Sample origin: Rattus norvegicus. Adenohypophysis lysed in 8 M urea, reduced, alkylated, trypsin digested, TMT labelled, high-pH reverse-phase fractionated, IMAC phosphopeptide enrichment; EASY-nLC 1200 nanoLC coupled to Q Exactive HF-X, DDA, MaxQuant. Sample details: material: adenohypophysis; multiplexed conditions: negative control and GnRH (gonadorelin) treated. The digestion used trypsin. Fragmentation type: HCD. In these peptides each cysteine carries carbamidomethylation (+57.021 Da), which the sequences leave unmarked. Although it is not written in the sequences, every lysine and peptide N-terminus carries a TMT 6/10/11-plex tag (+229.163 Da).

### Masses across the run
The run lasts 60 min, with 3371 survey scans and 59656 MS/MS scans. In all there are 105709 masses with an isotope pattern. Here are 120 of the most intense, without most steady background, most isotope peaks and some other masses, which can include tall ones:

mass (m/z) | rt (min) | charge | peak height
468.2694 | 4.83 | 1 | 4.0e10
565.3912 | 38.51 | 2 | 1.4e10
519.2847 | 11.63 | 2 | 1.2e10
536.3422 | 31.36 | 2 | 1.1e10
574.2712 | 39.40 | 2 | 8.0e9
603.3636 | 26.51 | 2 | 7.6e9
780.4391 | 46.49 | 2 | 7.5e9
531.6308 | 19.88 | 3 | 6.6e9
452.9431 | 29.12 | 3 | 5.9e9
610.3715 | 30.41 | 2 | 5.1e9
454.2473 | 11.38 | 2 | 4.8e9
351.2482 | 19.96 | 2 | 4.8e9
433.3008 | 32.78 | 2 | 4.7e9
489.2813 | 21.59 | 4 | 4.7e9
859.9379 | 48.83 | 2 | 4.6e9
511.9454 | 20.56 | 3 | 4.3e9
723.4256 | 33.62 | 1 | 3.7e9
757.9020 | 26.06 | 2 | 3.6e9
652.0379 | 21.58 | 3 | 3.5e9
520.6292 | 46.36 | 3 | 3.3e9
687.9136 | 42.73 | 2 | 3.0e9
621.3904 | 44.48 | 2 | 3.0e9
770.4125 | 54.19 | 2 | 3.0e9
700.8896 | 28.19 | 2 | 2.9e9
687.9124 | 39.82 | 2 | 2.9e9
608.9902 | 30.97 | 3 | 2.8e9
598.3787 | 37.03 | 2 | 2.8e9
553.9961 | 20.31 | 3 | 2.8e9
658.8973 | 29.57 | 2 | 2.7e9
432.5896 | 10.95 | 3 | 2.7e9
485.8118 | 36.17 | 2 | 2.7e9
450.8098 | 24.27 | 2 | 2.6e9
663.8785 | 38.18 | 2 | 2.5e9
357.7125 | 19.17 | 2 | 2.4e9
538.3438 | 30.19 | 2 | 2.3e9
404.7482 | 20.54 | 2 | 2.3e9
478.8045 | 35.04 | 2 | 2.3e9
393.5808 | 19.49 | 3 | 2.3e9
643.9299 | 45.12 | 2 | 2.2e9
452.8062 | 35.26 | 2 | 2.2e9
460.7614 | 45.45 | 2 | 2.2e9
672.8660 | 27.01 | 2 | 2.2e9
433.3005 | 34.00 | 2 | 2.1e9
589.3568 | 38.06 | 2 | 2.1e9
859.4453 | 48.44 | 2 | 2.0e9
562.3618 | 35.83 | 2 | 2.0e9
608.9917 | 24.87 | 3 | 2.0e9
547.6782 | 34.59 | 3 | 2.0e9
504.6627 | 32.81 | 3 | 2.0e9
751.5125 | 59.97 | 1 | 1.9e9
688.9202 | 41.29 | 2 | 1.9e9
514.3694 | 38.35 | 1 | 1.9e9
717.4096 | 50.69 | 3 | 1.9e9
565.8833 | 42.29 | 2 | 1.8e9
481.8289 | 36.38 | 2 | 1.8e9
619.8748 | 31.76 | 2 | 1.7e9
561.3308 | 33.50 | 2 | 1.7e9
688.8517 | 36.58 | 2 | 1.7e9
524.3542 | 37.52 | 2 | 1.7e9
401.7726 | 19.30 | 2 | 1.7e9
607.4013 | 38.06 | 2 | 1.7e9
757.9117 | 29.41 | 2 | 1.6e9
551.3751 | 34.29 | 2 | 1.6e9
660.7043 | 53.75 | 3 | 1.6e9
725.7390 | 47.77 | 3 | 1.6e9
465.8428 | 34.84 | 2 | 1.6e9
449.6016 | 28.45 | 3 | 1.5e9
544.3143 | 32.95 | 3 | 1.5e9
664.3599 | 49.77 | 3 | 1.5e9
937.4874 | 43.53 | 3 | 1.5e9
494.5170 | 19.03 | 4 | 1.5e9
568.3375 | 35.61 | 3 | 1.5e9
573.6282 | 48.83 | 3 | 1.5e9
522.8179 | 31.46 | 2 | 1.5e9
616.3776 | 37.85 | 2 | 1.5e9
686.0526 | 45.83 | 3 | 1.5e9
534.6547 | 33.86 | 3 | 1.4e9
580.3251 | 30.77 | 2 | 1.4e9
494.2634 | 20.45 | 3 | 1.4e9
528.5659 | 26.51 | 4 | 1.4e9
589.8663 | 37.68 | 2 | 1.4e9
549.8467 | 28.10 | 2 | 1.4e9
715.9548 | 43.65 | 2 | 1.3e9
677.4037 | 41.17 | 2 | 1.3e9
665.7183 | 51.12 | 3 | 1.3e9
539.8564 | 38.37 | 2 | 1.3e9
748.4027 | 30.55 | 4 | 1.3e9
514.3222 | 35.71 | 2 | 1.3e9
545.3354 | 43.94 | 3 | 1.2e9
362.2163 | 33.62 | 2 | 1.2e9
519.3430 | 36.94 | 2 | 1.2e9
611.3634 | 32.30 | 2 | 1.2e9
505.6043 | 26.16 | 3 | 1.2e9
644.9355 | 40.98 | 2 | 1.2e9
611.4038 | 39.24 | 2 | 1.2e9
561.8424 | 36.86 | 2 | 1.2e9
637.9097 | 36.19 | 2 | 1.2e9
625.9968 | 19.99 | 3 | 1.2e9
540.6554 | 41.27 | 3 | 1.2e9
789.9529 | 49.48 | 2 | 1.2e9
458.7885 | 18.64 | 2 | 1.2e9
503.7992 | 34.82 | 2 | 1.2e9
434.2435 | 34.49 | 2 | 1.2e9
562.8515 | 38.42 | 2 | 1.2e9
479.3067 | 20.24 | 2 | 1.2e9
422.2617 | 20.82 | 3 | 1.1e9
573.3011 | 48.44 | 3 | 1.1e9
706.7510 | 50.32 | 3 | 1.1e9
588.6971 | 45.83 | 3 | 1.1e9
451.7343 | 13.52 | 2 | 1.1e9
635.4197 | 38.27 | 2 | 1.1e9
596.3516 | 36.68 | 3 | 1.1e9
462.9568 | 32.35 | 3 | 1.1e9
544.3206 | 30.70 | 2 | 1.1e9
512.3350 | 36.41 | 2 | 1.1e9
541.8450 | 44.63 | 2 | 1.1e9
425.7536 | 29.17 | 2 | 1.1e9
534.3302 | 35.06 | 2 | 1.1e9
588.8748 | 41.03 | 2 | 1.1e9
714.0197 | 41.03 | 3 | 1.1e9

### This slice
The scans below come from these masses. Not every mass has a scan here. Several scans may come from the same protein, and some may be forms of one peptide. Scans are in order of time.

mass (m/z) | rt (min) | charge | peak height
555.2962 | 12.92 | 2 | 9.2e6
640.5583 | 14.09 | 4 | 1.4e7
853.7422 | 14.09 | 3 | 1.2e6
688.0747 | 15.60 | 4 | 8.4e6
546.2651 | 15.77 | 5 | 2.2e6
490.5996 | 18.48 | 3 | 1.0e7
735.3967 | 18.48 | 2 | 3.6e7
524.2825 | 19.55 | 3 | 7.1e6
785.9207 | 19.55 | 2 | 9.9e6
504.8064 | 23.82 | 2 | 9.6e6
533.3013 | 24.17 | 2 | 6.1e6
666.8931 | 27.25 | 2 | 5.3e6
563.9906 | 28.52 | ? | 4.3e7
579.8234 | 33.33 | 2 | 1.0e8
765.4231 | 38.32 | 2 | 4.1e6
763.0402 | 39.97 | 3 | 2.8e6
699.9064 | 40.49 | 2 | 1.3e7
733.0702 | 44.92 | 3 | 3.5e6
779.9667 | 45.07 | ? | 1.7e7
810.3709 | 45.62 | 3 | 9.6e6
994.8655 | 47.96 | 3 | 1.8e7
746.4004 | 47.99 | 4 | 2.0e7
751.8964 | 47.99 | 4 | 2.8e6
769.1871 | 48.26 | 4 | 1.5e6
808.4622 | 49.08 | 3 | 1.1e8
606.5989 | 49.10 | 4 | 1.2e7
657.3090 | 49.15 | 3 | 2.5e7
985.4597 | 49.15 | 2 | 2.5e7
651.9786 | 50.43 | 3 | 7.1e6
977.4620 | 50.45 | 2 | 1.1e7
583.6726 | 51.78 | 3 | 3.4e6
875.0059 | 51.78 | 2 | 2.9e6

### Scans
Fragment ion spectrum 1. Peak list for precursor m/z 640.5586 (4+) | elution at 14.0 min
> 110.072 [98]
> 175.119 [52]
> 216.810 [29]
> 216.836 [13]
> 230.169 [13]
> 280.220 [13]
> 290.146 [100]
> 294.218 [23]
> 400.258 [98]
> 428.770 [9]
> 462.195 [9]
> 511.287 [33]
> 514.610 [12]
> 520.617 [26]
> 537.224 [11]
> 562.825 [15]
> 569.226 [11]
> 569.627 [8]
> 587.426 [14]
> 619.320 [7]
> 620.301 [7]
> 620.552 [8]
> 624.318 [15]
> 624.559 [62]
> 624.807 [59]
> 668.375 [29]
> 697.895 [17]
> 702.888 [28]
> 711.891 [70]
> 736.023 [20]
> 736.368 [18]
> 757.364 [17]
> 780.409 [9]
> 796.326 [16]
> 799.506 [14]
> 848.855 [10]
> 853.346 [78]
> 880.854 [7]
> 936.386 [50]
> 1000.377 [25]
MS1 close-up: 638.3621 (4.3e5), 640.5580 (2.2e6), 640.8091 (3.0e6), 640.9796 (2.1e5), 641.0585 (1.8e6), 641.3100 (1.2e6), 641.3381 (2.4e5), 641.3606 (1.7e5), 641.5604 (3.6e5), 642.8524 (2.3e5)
Best match: KPDGPGGGPGGSHM(ox)GGNYGDDR
How sure: very strong
Protein: RNA-binding protein FUS (Fus, F7FDP3)
Peaks accounted for: 290.15: y2+, 110.07: immonium H, 400.26: b3++, 853.35: y8+, 711.89: b12++, 624.56: precursor-CH4SO++++, 624.81: precursor-CH4SO++++ isotope, 175.12: y1+, 936.39: y9-CH4SO+, 668.38: b11++, 702.89: b12-H2O++, 520.62: b13+++, 1000.38: y9+, 294.22: b1++, 757.36: b20+++, 796.33: y7+, 562.83: b8++, 799.51: b3+, 587.43: b1+, 230.17: cleaved tag, 569.23: y10++, 537.22: y10-CH4SO++, 848.86: y19-CH4SO++, 462.20: y4+, 780.41: b13++, 428.77: b4++, 569.63: b14+++, 880.85: y19++

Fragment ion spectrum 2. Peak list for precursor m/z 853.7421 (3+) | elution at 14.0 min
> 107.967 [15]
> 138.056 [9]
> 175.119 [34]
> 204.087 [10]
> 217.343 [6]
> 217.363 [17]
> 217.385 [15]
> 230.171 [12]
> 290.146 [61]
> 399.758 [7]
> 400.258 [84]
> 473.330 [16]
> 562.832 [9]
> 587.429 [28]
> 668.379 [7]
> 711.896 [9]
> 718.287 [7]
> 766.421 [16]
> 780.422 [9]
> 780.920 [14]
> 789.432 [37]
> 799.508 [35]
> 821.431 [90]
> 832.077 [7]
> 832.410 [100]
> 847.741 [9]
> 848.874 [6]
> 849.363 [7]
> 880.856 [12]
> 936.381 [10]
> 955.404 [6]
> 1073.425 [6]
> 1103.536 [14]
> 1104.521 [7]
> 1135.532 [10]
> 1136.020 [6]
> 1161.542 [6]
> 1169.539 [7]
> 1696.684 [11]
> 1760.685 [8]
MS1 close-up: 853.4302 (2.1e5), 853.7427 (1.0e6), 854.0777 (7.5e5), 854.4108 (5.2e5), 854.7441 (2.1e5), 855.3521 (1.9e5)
The same neutral mass as scan 1, in a different charge state and at about the same time. Shared peaks include that scan's b3++, b8++, b11++, b12++, b13++, y1+, y2+ and y19++.
Best match: KPDGPGGGPGGSHM(ox)GGNYGDDR
How sure: strong
Protein: RNA-binding protein FUS (Fus, F7FDP3)
Peaks accounted for: 832.41: precursor-CH4SO+++, 400.26: b3++, 290.15: y2+, 799.51: b3+, 175.12: y1+, 587.43: b1+, 780.92: b13++ isotope, 230.17: cleaved tag, 880.86: y19++, 1135.53: b20++, 936.38: y9-CH4SO+, 780.42: b13++, 711.90: b12++, 562.83: b8++, 847.74: precursor-H2O+++, 718.29: y14++, 668.38: b11++

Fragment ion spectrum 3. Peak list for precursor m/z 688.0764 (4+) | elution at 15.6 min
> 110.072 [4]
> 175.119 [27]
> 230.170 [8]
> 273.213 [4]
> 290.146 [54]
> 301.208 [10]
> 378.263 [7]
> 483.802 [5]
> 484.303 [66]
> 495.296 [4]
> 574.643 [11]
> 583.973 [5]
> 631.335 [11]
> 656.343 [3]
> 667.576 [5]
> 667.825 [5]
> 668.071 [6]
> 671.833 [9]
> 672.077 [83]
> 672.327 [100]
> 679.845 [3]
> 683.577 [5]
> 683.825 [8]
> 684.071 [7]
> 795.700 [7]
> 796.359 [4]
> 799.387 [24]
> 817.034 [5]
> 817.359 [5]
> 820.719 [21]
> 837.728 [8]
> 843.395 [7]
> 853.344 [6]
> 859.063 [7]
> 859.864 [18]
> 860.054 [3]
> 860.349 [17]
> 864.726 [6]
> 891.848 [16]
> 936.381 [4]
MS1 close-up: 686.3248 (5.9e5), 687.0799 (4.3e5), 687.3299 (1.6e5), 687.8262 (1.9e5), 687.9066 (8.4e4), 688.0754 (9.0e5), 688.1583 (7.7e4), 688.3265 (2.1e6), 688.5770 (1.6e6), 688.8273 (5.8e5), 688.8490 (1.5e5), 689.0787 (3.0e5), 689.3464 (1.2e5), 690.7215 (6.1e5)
Best match: APKPDGP(ox)GGGPGGSHMGGNYGDDR and a sodium ion in place of a proton (+21.982 Da), position not fixed by the fragments
How sure: very weak
Not ruled out: APKPDGPGGGP(ox)GGSHMGGNYGDDR with a sodium ion in place of a proton (+21.982 Da) (unlocalised) - very weak; APKPDGPGGGPGGSHM(ox)GGNYGDDR plus a sodium ion in place of a proton (+21.982 Da), site not determined - very weak
Same sequence; the site is what is uncertain.
Protein: RNA-binding protein FUS (Fus, F7FDP3), if the peptide is right
Peaks accounted for (first sequence): 290.15: y2+, 175.12: y1+, 820.72: b22+++, 301.21: b1+, 230.17: cleaved tag, 683.83: precursor-NH3++++, 684.07: precursor-NH3++++ isotope, 859.06: b23+++, 378.26: b3++, 853.34: y8+, 817.03: y23+++, 683.58: precursor-H2O++++, 273.21: a1+, 495.30: b5++, 110.07: immonium H

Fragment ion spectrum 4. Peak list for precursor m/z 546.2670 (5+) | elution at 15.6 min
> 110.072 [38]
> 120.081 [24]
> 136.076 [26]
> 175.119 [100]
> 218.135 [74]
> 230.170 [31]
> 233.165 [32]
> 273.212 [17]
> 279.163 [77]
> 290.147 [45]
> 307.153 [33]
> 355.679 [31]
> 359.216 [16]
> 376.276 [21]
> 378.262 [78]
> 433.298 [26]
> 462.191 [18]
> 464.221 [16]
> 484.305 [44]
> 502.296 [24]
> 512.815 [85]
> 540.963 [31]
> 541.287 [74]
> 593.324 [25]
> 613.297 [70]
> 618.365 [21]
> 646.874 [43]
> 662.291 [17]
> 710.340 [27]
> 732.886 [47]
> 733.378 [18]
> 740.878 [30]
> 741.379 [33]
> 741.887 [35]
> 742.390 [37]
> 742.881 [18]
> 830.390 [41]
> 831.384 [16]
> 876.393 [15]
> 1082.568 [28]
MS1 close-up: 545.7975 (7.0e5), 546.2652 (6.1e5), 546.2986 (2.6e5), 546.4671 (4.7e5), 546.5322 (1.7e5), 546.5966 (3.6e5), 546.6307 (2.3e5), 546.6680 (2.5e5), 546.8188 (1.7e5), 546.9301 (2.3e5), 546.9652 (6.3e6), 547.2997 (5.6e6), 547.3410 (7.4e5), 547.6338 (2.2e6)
Relative to scan 1, the neutral mass is about 168.09 Da heavier. The peaks in common include that scan's y1+, y2+ and y4+. Moved by the same mass, divided by the ion's charge: that scan's b1++ to 378.26 (b3++ here), b3++ to 484.31 (b5++ here), b4++ to 512.82 (b6++ here), b8++ to 646.87 (b10++ here).
Best match: APKPDGPGGGPGGSHM(ox)GGNYGDDR
How sure: strong
Protein: RNA-binding protein FUS (Fus, F7FDP3)
Peaks accounted for: 175.12: y1+, 512.82: b6++, 378.26: b3++, 290.15: y2+, 484.31: b5++, 646.87: b10++, 110.07: immonium H, 230.17: cleaved tag, 136.08: immonium Y, 618.37: b9++, 462.19: y4+, 273.21: a1+

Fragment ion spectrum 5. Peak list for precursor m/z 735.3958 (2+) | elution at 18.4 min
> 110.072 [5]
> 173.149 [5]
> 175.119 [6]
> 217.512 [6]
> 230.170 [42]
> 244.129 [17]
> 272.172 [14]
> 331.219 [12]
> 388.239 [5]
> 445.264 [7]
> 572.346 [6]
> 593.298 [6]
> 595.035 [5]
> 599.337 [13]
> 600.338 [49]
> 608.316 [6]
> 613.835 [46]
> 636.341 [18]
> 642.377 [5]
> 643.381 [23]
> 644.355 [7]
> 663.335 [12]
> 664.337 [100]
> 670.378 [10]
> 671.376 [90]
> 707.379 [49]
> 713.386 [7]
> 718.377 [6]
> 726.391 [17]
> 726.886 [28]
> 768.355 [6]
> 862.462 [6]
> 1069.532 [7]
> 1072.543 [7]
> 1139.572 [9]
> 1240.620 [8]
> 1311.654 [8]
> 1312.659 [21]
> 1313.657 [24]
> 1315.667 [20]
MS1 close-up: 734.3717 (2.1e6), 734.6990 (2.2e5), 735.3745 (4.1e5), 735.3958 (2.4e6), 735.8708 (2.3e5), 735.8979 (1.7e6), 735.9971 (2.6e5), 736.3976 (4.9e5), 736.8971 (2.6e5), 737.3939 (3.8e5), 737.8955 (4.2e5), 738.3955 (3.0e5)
Best match: TNYCTKPQ
How sure: strong
Protein: Thyrotropin subunit beta (Tshb, P04652)
Peaks accounted for: 613.84: b6++, 230.17: cleaved tag, 726.89: precursor-NH3++, 244.13: y2+, 726.39: precursor-H2O++, 331.22: b1+, 1139.57: y7+, 445.26: b2+, 768.36: b4+, 862.46: y5+, 608.32: b3+

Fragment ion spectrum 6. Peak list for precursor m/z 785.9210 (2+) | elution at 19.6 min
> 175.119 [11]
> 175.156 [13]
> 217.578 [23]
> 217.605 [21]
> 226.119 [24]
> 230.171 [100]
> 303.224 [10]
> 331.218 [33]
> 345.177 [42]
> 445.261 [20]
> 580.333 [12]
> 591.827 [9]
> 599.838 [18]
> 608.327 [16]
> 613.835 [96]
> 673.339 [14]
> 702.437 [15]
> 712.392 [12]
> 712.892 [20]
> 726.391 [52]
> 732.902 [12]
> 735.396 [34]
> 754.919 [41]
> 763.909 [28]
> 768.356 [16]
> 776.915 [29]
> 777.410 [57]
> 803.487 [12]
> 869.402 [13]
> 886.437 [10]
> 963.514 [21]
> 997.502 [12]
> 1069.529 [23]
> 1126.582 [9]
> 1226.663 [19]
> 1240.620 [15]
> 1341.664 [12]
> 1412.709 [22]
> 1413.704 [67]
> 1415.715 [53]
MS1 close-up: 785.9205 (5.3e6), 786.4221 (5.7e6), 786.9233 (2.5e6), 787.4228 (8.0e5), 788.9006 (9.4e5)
Relative to scan 5, the neutral mass is about 101.05 Da heavier. The peaks in common include scan 5's b1+, b2+, b3+, b4+ and b6++. Shifted by that mass: that scan's y2+ to 345.18 (y3+ here), y5+ to 963.51 (y6+ here), y7+ to 1240.62 (y8+ here).
Best match: TNYCTKPQT
How sure: very strong
Protein: Thyrotropin subunit beta (Tshb, P04652)
Peaks accounted for: 230.17: cleaved tag, 613.84: b6++, 777.41: precursor-NH3++, 726.39: b8++, 345.18: y3+, 331.22: b1+, 776.92: precursor-H2O++, 226.12: PQ internal, 963.51: y6+, 445.26: b2+, 1226.66: b6+, 768.36: b4+, 608.33: b3+, 702.44: y4+, 1240.62: y8+, 869.40: b5+, 580.33: a3+, 803.49: y5+, 303.22: a1+, 1126.58: y7+

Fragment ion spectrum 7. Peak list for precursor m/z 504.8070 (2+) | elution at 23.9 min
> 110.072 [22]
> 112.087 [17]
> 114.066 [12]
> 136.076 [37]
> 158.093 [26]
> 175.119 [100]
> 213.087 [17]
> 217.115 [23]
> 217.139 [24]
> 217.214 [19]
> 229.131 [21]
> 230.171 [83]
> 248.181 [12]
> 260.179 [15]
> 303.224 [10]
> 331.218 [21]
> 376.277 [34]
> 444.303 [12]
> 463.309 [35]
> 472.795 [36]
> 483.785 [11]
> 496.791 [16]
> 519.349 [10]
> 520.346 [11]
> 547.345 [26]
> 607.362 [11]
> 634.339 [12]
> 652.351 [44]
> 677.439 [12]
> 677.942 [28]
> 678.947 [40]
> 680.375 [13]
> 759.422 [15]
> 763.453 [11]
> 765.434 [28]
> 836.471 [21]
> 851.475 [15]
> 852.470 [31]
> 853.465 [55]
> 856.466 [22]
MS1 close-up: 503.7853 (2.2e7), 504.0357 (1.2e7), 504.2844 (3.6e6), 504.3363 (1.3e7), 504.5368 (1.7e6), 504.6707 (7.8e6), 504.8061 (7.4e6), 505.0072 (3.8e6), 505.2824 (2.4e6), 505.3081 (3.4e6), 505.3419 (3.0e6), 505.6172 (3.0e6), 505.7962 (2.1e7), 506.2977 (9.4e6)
Best match: TLYVGAR
How sure: very strong
Protein: Semaphorin-4F (Sema4f, Q9Z143)
Peaks accounted for: 175.12: y1+, 230.17: cleaved tag, 136.08: immonium Y, 158.09: y1-NH3+, 229.13: y2-NH3+, 331.22: b1+, 112.09: immonium R-NH3, 444.30: b2+, 607.36: b3+, 763.45: b5+, 303.22: a1+

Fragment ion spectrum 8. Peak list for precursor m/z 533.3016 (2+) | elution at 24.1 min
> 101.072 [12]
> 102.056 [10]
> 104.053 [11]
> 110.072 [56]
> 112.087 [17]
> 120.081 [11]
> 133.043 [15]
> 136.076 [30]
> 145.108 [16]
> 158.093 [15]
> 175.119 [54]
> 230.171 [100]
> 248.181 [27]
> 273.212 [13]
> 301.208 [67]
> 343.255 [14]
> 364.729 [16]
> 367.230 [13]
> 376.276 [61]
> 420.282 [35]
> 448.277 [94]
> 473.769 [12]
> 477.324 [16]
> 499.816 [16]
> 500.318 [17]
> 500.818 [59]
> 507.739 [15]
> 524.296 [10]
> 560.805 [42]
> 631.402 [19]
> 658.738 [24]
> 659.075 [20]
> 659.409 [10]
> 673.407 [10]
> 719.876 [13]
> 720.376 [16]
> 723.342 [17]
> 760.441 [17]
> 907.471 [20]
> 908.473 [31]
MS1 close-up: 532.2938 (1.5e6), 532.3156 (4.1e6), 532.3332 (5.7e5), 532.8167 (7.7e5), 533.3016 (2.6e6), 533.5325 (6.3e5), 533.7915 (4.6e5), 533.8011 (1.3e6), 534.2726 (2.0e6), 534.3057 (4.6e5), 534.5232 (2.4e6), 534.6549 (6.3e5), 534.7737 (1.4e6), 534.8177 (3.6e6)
Best match: LSVGSSMR
How sure: strong
Protein: Large neutral amino acids transporter small subunit 4 (Slc43a2, A0A8I6AUR9)
Peaks accounted for: 230.17: cleaved tag, 175.12: y1+, 723.34: y7+, 112.09: immonium R-NH3, 760.44: b6+, 158.09: y1-NH3+, 343.26: b1+, 104.05: immonium M, 524.30: precursor-H2O++, 673.41: b5+

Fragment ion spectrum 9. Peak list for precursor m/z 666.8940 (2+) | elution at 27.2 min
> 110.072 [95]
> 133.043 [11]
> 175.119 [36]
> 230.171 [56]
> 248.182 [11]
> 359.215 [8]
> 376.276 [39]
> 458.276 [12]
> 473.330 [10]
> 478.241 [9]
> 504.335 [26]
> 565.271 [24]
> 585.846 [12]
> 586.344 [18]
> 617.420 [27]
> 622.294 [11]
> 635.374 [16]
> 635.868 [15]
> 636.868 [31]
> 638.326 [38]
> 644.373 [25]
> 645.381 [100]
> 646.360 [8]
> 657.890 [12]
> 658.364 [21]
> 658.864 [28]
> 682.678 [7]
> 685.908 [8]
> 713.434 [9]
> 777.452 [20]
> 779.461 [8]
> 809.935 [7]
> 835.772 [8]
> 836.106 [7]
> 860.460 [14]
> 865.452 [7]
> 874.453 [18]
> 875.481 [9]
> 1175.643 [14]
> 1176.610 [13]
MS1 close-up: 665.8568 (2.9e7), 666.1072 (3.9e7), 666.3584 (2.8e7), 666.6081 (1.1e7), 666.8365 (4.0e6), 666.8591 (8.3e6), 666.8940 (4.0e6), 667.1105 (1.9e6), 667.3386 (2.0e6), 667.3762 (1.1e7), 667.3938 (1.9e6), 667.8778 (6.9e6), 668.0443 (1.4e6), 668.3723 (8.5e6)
Best match: IDSEVSPK
How sure: very weak
Protein: ESF1 homolog (Esf1, Q76MT4), if the peptide is right
Peaks accounted for: 230.17: cleaved tag, 376.28: y1+, 860.46: b6+, 458.28: b2+, 657.89: precursor-H2O++, 473.33: y2+

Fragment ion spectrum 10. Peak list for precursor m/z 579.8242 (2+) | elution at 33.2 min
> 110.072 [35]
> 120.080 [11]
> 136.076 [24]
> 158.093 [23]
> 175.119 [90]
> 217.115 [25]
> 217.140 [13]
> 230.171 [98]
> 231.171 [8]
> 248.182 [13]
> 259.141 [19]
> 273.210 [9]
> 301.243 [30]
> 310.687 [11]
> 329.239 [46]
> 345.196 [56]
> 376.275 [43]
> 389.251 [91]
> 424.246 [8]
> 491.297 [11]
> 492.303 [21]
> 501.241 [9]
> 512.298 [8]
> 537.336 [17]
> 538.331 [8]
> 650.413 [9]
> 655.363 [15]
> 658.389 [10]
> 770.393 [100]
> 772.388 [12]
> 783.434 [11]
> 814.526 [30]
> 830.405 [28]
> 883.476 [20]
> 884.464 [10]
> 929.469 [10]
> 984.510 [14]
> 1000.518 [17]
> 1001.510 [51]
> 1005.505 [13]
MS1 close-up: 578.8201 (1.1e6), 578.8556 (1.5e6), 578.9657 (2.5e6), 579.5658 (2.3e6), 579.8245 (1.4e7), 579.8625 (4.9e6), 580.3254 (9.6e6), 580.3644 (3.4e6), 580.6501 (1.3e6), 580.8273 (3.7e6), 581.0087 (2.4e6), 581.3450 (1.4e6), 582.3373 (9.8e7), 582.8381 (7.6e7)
Best match: VYYDLTR
How sure: strong
Protein: 2-oxoglutarate dehydrogenase complex component E1 (Ogdh, Q5XI78)
Peaks accounted for: 770.39: b4+, 230.17: cleaved tag, 389.25: y3+, 175.12: y1+, 329.24: b1+, 301.24: a1+, 830.41: y6+, 136.08: immonium Y, 158.09: y1-NH3+, 492.30: b2+, 883.48: b5+, 259.14: y2-NH3+, 655.36: b3+, 231.17: cleaved tag isotope

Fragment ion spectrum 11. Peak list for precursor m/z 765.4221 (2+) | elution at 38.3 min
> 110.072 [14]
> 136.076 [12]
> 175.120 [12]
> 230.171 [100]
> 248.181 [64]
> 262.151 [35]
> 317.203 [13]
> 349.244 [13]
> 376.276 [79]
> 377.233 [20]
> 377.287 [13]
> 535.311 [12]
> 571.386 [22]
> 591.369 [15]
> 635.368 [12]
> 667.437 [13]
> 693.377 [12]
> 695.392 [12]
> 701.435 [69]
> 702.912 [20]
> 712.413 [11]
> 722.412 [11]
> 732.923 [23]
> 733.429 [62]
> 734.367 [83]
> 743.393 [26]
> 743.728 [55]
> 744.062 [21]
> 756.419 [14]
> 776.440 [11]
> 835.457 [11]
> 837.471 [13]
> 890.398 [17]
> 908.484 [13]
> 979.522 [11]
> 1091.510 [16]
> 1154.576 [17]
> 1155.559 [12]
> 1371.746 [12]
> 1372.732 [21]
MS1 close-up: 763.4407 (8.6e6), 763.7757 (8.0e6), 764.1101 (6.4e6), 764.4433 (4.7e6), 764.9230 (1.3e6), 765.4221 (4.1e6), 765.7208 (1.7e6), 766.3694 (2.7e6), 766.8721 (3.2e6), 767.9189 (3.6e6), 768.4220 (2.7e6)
Best match: SFASAAAFGDK
How sure: very strong
Protein: Kelch repeat and BTB (POZ) domain containing 2 (Predicted), isoform CRA_a (Kbtbd2, A6K117)
Peaks accounted for: 230.17: cleaved tag, 376.28: y1+, 1154.58: b10+, 756.42: precursor-H2O++, 317.20: b1+, 837.47: y6+, 695.39: y4+, 693.38: b5+, 535.31: b3+, 835.46: b7+

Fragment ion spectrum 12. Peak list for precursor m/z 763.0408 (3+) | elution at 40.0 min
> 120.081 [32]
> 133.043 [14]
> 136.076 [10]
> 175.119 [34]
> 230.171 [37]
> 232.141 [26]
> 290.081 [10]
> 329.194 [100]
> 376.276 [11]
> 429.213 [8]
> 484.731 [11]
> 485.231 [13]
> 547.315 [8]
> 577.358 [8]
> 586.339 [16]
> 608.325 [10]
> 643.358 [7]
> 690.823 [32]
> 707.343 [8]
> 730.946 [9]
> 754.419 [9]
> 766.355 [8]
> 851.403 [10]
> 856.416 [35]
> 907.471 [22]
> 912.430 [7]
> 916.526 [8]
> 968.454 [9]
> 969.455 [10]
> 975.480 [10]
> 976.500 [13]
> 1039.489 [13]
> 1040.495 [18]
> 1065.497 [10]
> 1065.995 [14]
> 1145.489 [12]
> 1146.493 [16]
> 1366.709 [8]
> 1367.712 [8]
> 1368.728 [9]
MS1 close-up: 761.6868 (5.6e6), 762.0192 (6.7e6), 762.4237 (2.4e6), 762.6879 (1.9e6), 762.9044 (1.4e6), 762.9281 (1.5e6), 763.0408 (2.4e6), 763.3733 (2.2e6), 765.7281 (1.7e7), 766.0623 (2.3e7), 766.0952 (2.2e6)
Best match: YALSQDVCTYRDFTYR
How sure: strong
Protein: Thyrotropin subunit beta (Tshb, P04652)
Peaks accounted for: 230.17: cleaved tag, 175.12: y1+, 120.08: immonium F, 690.82: y10++, 907.47: b6+, 133.04: immonium C(cam), 136.08: immonium Y, 975.48: b14++, 851.40: b12++, 429.21: y6++, 577.36: b3+, 912.43: y14++
Probably mixed in: GM(ox)LCGFGAVCEPSVEDPGR (3+, m/z 761.69): 232.14: y2+, 329.19: y3+, 547.32: b3+, 707.34: b4+, 856.42: y8+, 968.45: b7+, 1039.49: b8+, 1145.49: y10+

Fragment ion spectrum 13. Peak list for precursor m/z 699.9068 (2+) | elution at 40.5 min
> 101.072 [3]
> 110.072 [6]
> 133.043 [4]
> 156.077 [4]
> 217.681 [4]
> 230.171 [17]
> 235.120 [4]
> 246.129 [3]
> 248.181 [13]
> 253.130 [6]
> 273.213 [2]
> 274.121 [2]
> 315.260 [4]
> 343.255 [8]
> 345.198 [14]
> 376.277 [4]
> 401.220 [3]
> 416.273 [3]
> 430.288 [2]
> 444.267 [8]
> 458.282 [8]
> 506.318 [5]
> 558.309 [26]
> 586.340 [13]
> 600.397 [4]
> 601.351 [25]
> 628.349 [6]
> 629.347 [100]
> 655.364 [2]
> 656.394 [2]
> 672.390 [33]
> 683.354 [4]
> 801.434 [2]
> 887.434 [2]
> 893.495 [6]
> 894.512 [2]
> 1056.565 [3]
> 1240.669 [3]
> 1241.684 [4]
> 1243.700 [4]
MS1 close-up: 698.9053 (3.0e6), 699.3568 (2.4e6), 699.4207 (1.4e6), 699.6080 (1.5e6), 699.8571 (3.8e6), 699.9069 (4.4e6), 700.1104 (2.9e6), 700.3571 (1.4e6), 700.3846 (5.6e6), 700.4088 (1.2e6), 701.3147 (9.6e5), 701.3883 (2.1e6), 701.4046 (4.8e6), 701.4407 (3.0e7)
Best match: IYPSEFGK
How sure: strong
Protein: ESF1 homolog (Esf1, Q76MT4)
Peaks accounted for: 672.39: b4-H2O+, 230.17: cleaved tag, 343.26: b1+, 893.50: y6+, 506.32: b2+, 376.28: y1+, 315.26: a1+, 416.27: y2-NH3+, 1056.57: y7+, 801.43: b5-H2O+

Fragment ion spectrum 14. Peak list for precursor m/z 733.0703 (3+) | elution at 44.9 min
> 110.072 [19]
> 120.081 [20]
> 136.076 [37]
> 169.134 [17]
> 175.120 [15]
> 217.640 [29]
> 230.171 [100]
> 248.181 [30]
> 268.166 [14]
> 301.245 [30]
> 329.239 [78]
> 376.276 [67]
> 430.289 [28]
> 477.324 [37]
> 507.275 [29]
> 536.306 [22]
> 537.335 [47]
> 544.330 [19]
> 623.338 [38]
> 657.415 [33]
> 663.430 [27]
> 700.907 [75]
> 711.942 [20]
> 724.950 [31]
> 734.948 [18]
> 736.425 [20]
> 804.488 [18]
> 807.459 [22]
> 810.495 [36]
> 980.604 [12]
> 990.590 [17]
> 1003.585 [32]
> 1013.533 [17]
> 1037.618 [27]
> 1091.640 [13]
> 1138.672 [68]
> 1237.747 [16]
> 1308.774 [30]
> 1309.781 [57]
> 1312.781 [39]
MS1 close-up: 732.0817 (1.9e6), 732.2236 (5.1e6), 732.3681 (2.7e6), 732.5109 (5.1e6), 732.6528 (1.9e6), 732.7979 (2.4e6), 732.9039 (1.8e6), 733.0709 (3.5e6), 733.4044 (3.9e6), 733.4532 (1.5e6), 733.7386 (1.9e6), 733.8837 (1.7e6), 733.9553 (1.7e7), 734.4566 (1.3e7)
Best match: HVAPYFSYPVALSCK
How sure: very strong
Protein: Thyrotropin subunit beta (Tshb, P04652)
Peaks accounted for: 230.17: cleaved tag, 376.28: y1+, 537.34: b3+, 623.34: y3+, 136.08: immonium Y, 1003.59: y7+, 507.28: b7-H2O++, 536.31: y2+, 807.46: y5+, 120.08: immonium F, 736.43: y4+, 110.07: immonium H, 1013.53: b7-H2O+, 268.17: VAP internal

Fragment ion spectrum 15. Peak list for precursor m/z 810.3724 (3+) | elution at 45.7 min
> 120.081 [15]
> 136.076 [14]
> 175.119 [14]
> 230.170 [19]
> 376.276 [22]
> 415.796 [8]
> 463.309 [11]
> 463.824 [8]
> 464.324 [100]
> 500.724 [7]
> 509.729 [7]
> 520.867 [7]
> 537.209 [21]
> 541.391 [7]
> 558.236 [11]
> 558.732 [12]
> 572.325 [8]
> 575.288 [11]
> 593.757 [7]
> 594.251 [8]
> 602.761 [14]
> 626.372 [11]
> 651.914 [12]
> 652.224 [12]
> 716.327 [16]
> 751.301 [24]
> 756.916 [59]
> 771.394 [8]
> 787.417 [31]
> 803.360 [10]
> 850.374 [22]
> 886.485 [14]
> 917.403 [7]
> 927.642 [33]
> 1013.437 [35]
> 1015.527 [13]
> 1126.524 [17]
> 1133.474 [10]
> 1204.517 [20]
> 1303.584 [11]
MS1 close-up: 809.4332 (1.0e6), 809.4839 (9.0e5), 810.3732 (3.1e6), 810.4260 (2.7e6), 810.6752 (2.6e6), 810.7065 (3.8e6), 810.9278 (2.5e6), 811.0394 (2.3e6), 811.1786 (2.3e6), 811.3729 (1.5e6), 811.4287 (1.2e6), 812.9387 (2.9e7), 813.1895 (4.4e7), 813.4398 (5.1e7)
Best match: CYYSNTDAVIYVVDSCDR
How sure: very strong
Protein: ADP-ribosylation factor-like protein 1 (Arl1, P61212)
Peaks accounted for: 1013.44: y8+, 751.30: y6+, 850.37: y7+, 537.21: y4+, 1204.52: b8+, 230.17: cleaved tag, 1126.52: y9+, 716.33: b3+, 136.08: immonium Y, 175.12: y1+, 1303.58: b9+, 1133.47: b7+, 803.36: b4+, 917.40: b5+

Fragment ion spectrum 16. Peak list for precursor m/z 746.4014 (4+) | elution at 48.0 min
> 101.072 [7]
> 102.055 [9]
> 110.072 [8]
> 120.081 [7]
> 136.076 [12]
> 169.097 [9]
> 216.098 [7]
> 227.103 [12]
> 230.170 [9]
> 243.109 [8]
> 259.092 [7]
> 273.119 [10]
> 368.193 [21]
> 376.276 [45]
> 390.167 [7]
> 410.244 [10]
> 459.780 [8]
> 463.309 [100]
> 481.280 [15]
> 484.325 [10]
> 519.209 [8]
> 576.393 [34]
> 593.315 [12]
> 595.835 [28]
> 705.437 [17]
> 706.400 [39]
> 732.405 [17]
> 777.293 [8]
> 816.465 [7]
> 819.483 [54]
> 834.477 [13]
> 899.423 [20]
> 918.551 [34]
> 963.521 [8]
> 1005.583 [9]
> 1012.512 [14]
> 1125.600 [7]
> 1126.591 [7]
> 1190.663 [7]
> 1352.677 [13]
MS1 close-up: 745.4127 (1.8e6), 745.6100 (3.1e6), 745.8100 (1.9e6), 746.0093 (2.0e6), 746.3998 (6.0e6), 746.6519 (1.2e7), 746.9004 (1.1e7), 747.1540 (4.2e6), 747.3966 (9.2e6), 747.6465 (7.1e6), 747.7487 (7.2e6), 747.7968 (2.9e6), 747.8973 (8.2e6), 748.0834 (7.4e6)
Best match: YAELLVSQGVVNQPEYEEEISK
How sure: very strong
Protein: 2-oxoglutarate dehydrogenase complex component E1 (Ogdh, Q5XI78)
Peaks accounted for: 463.31: y2+, 819.48: b5+, 376.28: y1+, 706.40: b4+, 918.55: b6+, 576.39: y3+, 705.44: y4+, 1352.68: y9+, 834.48: y5+, 593.32: b3+, 227.10: PE internal, 136.08: immonium Y, 273.12: SQG internal, 230.17: cleaved tag, 102.06: immonium E, 1005.58: b7+, 777.29: PEYEEE internal, 963.52: y6+, 519.21: PEYE internal, 243.11: NQ internal, 1126.59: y7+, 216.10: SQ internal, 390.17: PEY internal, 101.07: immonium Q, 1190.66: b9+, 259.09: EE internal, 816.47: y5-H2O+

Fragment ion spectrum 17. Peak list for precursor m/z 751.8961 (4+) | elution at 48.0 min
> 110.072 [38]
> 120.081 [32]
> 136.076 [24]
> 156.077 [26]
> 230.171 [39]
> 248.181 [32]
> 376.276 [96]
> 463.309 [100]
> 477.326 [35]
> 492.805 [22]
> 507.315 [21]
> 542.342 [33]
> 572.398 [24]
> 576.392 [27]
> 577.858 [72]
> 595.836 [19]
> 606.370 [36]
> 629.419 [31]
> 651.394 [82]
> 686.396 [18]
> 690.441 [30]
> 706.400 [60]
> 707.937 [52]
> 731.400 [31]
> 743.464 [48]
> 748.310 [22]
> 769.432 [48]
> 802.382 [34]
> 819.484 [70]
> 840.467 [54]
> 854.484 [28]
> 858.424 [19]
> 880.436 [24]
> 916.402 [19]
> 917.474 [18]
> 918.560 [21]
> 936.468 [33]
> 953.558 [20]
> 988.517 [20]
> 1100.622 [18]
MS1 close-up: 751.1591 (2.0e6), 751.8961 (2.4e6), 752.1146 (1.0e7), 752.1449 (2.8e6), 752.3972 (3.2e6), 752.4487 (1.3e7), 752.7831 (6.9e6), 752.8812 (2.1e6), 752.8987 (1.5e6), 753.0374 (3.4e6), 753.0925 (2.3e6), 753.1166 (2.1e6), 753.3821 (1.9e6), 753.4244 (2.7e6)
Best match: YAELLVSQGVVNQPEYEEEISK + a sodium ion in place of a proton (+21.982 Da) (site open)
How sure: weak
Protein: 2-oxoglutarate dehydrogenase complex component E1 (Ogdh, Q5XI78), if the peptide is right
Peaks accounted for: 463.31: y2+, 376.28: y1+, 819.48: b5+, 706.40: b4+, 230.17: cleaved tag, 936.47: y14++, 576.39: y3+, 136.08: immonium Y, 918.56: b6+, 858.42: y12++

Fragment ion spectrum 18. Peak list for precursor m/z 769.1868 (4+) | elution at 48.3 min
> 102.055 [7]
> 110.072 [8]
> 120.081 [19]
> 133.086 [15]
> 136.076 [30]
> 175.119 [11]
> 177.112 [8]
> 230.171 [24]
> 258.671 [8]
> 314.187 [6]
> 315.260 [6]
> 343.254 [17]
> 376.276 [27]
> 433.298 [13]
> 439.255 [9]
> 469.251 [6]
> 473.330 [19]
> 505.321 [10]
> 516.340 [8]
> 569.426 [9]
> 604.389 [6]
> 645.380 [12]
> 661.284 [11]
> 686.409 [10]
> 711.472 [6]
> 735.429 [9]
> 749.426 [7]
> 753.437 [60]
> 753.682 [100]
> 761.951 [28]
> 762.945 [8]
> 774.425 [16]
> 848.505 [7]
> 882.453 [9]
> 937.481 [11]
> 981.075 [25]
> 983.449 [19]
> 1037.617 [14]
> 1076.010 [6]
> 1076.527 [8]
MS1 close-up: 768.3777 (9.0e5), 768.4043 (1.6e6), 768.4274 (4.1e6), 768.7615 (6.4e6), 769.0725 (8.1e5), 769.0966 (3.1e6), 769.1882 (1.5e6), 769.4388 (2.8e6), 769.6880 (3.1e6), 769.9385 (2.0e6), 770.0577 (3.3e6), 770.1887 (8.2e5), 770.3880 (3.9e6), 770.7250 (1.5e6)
Best match: none found

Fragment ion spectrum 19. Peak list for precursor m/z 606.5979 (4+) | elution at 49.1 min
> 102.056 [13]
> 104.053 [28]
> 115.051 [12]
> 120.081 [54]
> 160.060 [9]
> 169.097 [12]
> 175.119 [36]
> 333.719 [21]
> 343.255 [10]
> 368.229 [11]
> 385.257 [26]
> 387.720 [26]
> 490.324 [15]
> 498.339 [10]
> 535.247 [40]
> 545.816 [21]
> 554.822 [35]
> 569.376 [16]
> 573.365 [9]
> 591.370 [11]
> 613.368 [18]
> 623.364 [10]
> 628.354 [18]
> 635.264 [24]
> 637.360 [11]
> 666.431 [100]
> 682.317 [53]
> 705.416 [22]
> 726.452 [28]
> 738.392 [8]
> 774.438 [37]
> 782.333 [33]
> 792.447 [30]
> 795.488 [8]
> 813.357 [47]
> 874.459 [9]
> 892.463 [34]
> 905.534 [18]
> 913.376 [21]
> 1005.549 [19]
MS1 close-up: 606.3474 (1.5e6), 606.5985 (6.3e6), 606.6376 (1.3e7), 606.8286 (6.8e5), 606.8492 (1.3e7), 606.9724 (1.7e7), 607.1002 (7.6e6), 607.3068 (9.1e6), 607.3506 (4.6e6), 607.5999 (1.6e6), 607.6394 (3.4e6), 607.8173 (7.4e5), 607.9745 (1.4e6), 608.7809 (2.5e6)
Best match: VFHLPTTTFIGGQEPALPLR
How sure: strong
Protein: 2-oxoglutarate dehydrogenase complex component E1 (Ogdh, Q5XI78)
Peaks accounted for: 666.43: y6+, 120.08: immonium F, 175.12: y1+, 554.82: b8-H2O++, 726.45: b4+, 385.26: y3+, 333.72: y6++, 628.35: b9-H2O++, 613.37: b3+, 569.38: y5+, 102.06: immonium E, 169.10: PA internal, 115.05: GG internal, 368.23: y3-NH3+, 637.36: b9++, 498.34: y4+

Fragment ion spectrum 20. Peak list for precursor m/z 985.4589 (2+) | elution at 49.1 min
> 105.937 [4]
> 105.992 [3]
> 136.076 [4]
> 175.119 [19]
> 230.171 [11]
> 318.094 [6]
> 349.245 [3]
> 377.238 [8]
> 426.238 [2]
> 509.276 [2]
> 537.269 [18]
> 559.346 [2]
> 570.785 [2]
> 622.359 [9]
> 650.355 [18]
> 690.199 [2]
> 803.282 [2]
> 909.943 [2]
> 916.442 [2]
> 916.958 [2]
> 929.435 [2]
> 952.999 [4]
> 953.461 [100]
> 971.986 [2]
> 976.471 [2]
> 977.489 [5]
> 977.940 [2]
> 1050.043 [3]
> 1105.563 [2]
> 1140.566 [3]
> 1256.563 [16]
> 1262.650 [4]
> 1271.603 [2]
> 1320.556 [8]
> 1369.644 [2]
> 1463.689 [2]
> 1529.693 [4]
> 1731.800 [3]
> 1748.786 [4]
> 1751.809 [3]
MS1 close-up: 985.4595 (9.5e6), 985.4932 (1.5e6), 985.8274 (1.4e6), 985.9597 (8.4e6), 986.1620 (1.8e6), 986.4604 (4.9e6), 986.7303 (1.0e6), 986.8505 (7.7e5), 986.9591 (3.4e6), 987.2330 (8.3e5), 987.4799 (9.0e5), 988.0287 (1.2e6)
Best match: FCIPTEYMM(ox)YVDR
How sure: strong
Not ruled out: FCIPTEYM(ox)MYVDR - very weak
Same sequence; the site is what is uncertain.
Protein: Thyrotropin subunit beta (Tshb, P04652)
Peaks accounted for (first sequence): 953.46: precursor-CH4SO++, 175.12: y1+, 650.36: b3+, 537.27: b2+, 1256.56: y10-CH4SO+, 230.17: cleaved tag, 622.36: a3+, 377.24: b1+, 1320.56: y10+, 977.49: b6+, 136.08: immonium Y, 349.25: a1+, 1731.80: b12-CH4SO+, 1140.57: b7+, 509.28: a2+, 1369.64: y11-CH4SO+, 1271.60: b8+

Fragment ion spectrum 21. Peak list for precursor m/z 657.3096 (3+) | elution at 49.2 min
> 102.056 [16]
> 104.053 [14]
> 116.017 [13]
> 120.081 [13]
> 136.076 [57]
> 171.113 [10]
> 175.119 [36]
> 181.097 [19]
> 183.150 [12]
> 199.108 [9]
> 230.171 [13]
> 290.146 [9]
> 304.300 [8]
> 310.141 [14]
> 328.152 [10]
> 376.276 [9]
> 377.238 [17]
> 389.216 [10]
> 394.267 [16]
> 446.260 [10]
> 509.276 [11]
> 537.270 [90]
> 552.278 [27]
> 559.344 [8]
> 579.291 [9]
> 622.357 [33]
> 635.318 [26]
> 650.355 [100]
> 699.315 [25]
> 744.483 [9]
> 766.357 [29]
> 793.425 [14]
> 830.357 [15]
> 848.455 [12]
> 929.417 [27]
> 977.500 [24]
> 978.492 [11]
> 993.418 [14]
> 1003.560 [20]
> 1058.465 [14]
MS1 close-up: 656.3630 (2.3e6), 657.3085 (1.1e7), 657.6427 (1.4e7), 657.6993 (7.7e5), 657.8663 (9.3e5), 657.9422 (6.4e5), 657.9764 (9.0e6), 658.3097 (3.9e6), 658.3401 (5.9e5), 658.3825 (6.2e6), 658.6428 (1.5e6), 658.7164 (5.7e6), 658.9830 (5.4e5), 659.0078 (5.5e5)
The same neutral mass as scan 20, in a different charge state and at about the same time. Recurring here: that scan's b1+, b2+, b3+, b6+ and y1+.
Best match: FCIPTEYMM(ox)YVDR
How sure: strong
Protein: Thyrotropin subunit beta (Tshb, P04652)
Peaks accounted for: 650.36: b3+, 537.27: b2+, 136.08: immonium Y, 175.12: y1+, 622.36: a3+, 766.36: y6-CH4SO+, 552.28: y4+, 929.42: y7-CH4SO+, 635.32: y5-CH4SO+, 699.32: y5+, 977.50: b6+, 181.10: PT-H2O internal, 377.24: b1+, 102.06: immonium E, 830.36: y6+, 1058.47: y8-CH4SO+, 104.05: immonium M, 993.42: y7+, 310.14: PTE-H2O internal, 230.17: cleaved tag, 120.08: immonium F, 848.46: b5+, 509.28: a2+, 389.22: y3+, 328.15: PTE internal, 171.11: PT-CO internal, 290.15: y2+, 199.11: PT internal

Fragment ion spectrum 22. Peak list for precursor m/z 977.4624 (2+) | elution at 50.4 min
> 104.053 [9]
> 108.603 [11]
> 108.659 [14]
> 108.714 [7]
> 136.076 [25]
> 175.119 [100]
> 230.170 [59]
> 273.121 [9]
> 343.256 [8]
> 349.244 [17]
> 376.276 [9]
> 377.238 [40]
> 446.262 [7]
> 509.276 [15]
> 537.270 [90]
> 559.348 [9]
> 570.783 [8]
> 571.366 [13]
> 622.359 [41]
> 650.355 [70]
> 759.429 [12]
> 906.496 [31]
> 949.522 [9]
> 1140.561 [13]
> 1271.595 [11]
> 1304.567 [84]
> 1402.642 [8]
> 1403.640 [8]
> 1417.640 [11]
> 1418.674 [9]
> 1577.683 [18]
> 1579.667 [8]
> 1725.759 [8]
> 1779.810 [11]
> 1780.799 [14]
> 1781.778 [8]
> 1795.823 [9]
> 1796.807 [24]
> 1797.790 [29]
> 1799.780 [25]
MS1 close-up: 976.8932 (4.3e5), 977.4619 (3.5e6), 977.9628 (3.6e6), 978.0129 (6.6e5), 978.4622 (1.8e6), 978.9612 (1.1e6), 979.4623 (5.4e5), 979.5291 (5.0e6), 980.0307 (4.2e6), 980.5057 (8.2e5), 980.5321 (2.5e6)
Relative to scan 20, this peptide measures about 15.99 Da lighter. Shared peaks include scan 20's b1+, b2+, b3+, b7+, b8+ and y1+. Moved by the same mass: that scan's y10+ to 1304.57.
Best match: FCIPTEYMMYVDR
How sure: very strong
Protein: Thyrotropin subunit beta (Tshb, P04652)
Peaks accounted for: 175.12: y1+, 537.27: b2+, 1304.57: y10+, 650.36: b3+, 230.17: cleaved tag, 622.36: a3+, 377.24: b1+, 136.08: immonium Y, 1577.68: y12+, 349.24: a1+, 509.28: a2+, 1780.80: b12+ isotope, 1140.56: b7+, 1779.81: b12+, 1417.64: y11+, 1271.60: b8+, 273.12: y2-NH3+, 104.05: immonium M, 1403.64: b9+ isotope, 1402.64: b9+

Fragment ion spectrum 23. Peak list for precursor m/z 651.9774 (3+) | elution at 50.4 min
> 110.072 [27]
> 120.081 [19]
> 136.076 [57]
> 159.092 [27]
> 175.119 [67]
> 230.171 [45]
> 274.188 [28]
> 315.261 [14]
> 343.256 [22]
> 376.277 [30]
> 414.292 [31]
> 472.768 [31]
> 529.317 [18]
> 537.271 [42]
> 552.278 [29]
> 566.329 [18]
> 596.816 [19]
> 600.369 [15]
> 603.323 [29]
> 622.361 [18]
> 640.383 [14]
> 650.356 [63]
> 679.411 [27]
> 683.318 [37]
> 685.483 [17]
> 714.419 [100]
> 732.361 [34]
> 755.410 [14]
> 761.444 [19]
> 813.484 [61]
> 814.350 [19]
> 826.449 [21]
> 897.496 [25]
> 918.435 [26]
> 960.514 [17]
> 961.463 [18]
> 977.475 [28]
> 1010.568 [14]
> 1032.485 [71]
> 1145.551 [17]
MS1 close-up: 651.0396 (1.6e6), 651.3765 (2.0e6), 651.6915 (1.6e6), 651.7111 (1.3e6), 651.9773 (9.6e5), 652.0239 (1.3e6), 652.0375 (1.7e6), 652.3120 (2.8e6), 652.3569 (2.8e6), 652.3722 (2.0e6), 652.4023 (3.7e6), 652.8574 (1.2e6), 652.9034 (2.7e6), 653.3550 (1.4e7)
The same neutral mass as scan 22, at another charge and at about the same time. Recurring here: scan 22's b2+, b3+ and y1+.
Best match: FCIPTEYMMYVDR
How sure: very strong
Protein: Thyrotropin subunit beta (Tshb, P04652)
Peaks accounted for: 175.12: y1+, 650.36: b3+, 136.08: immonium Y, 230.17: cleaved tag, 537.27: b2+, 683.32: y5+, 552.28: y4+, 120.08: immonium F, 622.36: a3+

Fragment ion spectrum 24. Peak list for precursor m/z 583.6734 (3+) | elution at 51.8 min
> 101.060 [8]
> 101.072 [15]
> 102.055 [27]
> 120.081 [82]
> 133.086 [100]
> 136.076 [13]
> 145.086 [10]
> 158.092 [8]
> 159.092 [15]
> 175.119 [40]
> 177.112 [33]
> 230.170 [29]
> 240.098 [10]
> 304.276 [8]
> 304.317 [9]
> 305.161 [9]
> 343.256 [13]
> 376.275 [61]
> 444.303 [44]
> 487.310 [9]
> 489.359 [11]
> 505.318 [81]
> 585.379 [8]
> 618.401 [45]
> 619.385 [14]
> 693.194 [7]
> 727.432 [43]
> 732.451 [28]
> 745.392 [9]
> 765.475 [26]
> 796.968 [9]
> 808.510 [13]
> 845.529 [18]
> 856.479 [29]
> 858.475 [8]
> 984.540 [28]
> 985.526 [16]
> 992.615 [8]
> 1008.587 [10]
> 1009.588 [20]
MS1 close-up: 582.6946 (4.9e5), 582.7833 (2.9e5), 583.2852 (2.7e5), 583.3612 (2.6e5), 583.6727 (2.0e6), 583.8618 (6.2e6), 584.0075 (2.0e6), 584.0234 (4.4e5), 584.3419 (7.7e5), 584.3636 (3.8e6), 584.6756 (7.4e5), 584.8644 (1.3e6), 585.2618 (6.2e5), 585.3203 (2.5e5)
Best match: LTPWEQFLEK
How sure: very strong
Protein: ESF1 homolog (Esf1, Q76MT4)
Peaks accounted for: 120.08: immonium F, 505.32: y2+, 376.28: y1+, 618.40: y3+, 444.30: b2+, 727.43: b4+, 230.17: cleaved tag, 856.48: b5+, 984.54: b6+, 102.06: immonium E, 765.48: y4+, 101.07: immonium Q, 159.09: immonium W, 343.26: b1+, 487.31: y2-H2O+

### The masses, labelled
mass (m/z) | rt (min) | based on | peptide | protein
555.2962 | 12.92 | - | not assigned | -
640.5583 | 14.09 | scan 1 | KPDGPGGGPGGSHM(ox)GGNYGDDR | Fus
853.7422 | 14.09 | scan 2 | KPDGPGGGPGGSHM(ox)GGNYGDDR | Fus
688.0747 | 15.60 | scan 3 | APKPDGP(ox)GGGPGGSHMGGNYGDDR and a sodium ion in place of a proton (+21.982 Da), position not fixed by the fragments (only a guess) | Fus, if the peptide is right
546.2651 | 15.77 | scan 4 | APKPDGPGGGPGGSHM(ox)GGNYGDDR | Fus
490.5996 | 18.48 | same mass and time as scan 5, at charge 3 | TNYCTKPQ | Tshb
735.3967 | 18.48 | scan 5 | TNYCTKPQ | Tshb
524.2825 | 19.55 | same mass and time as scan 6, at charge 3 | TNYCTKPQT | Tshb
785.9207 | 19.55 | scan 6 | TNYCTKPQT | Tshb
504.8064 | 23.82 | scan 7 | TLYVGAR | Sema4f
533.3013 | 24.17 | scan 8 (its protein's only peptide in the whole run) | LSVGSSMR | Slc43a2 (rests on one peptide)
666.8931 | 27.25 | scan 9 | IDSEVSPK (only a guess) | Esf1, if the peptide is right
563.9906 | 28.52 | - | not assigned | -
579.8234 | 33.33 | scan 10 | VYYDLTR | Ogdh
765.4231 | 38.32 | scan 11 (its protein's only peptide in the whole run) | SFASAAAFGDK | Kbtbd2 (rests on one peptide)
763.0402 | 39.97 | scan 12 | YALSQDVCTYRDFTYR | Tshb
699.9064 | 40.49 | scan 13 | IYPSEFGK | Esf1
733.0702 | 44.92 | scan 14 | HVAPYFSYPVALSCK | Tshb
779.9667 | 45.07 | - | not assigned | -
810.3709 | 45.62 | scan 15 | CYYSNTDAVIYVVDSCDR | Arl1
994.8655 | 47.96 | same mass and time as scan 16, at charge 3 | YAELLVSQGVVNQPEYEEEISK | Ogdh
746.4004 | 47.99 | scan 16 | YAELLVSQGVVNQPEYEEEISK | Ogdh
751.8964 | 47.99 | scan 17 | YAELLVSQGVVNQPEYEEEISK with a sodium ion in place of a proton (+21.982 Da); the site is not settled (only a guess) | Ogdh, if the peptide is right
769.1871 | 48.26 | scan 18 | not assigned | -
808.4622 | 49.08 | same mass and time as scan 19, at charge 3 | VFHLPTTTFIGGQEPALPLR | Ogdh
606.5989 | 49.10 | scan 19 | VFHLPTTTFIGGQEPALPLR | Ogdh
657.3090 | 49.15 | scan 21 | FCIPTEYMM(ox)YVDR | Tshb
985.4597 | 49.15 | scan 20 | FCIPTEYMM(ox)YVDR (site uncertain) | Tshb
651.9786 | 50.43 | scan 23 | FCIPTEYMMYVDR | Tshb
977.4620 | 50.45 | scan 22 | FCIPTEYMMYVDR | Tshb
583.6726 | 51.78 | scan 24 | LTPWEQFLEK | Esf1
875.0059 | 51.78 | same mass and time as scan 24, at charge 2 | LTPWEQFLEK | Esf1

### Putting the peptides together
- Scans 1, 2 and 4: 2 peptides of RNA-binding protein FUS (Fus, F7FDP3). These scans cover residues 442-465 of its 518 residues. Scan 3 may belong here too.
- Scans 5, 6, 12, 14, 20, 21, 22 and 23: 5 peptides of Thyrotropin subunit beta (Tshb, P04652). These scans cover residues 21-33, 65-80, 90-104 and 122-130 of its 138 residues.
- Scans 10, 16 and 19: 3 peptides of 2-oxoglutarate dehydrogenase complex component E1 (Ogdh, Q5XI78). These scans cover residues 185-204, 540-561 and 908-914 of its 1023 residues. Scan 17 may belong here too.
- Scans 13 and 24: 2 peptides of ESF1 homolog (Esf1, Q76MT4). These scans cover residues 376-383 and 620-629 of its 842 residues. Scan 9 may belong here too.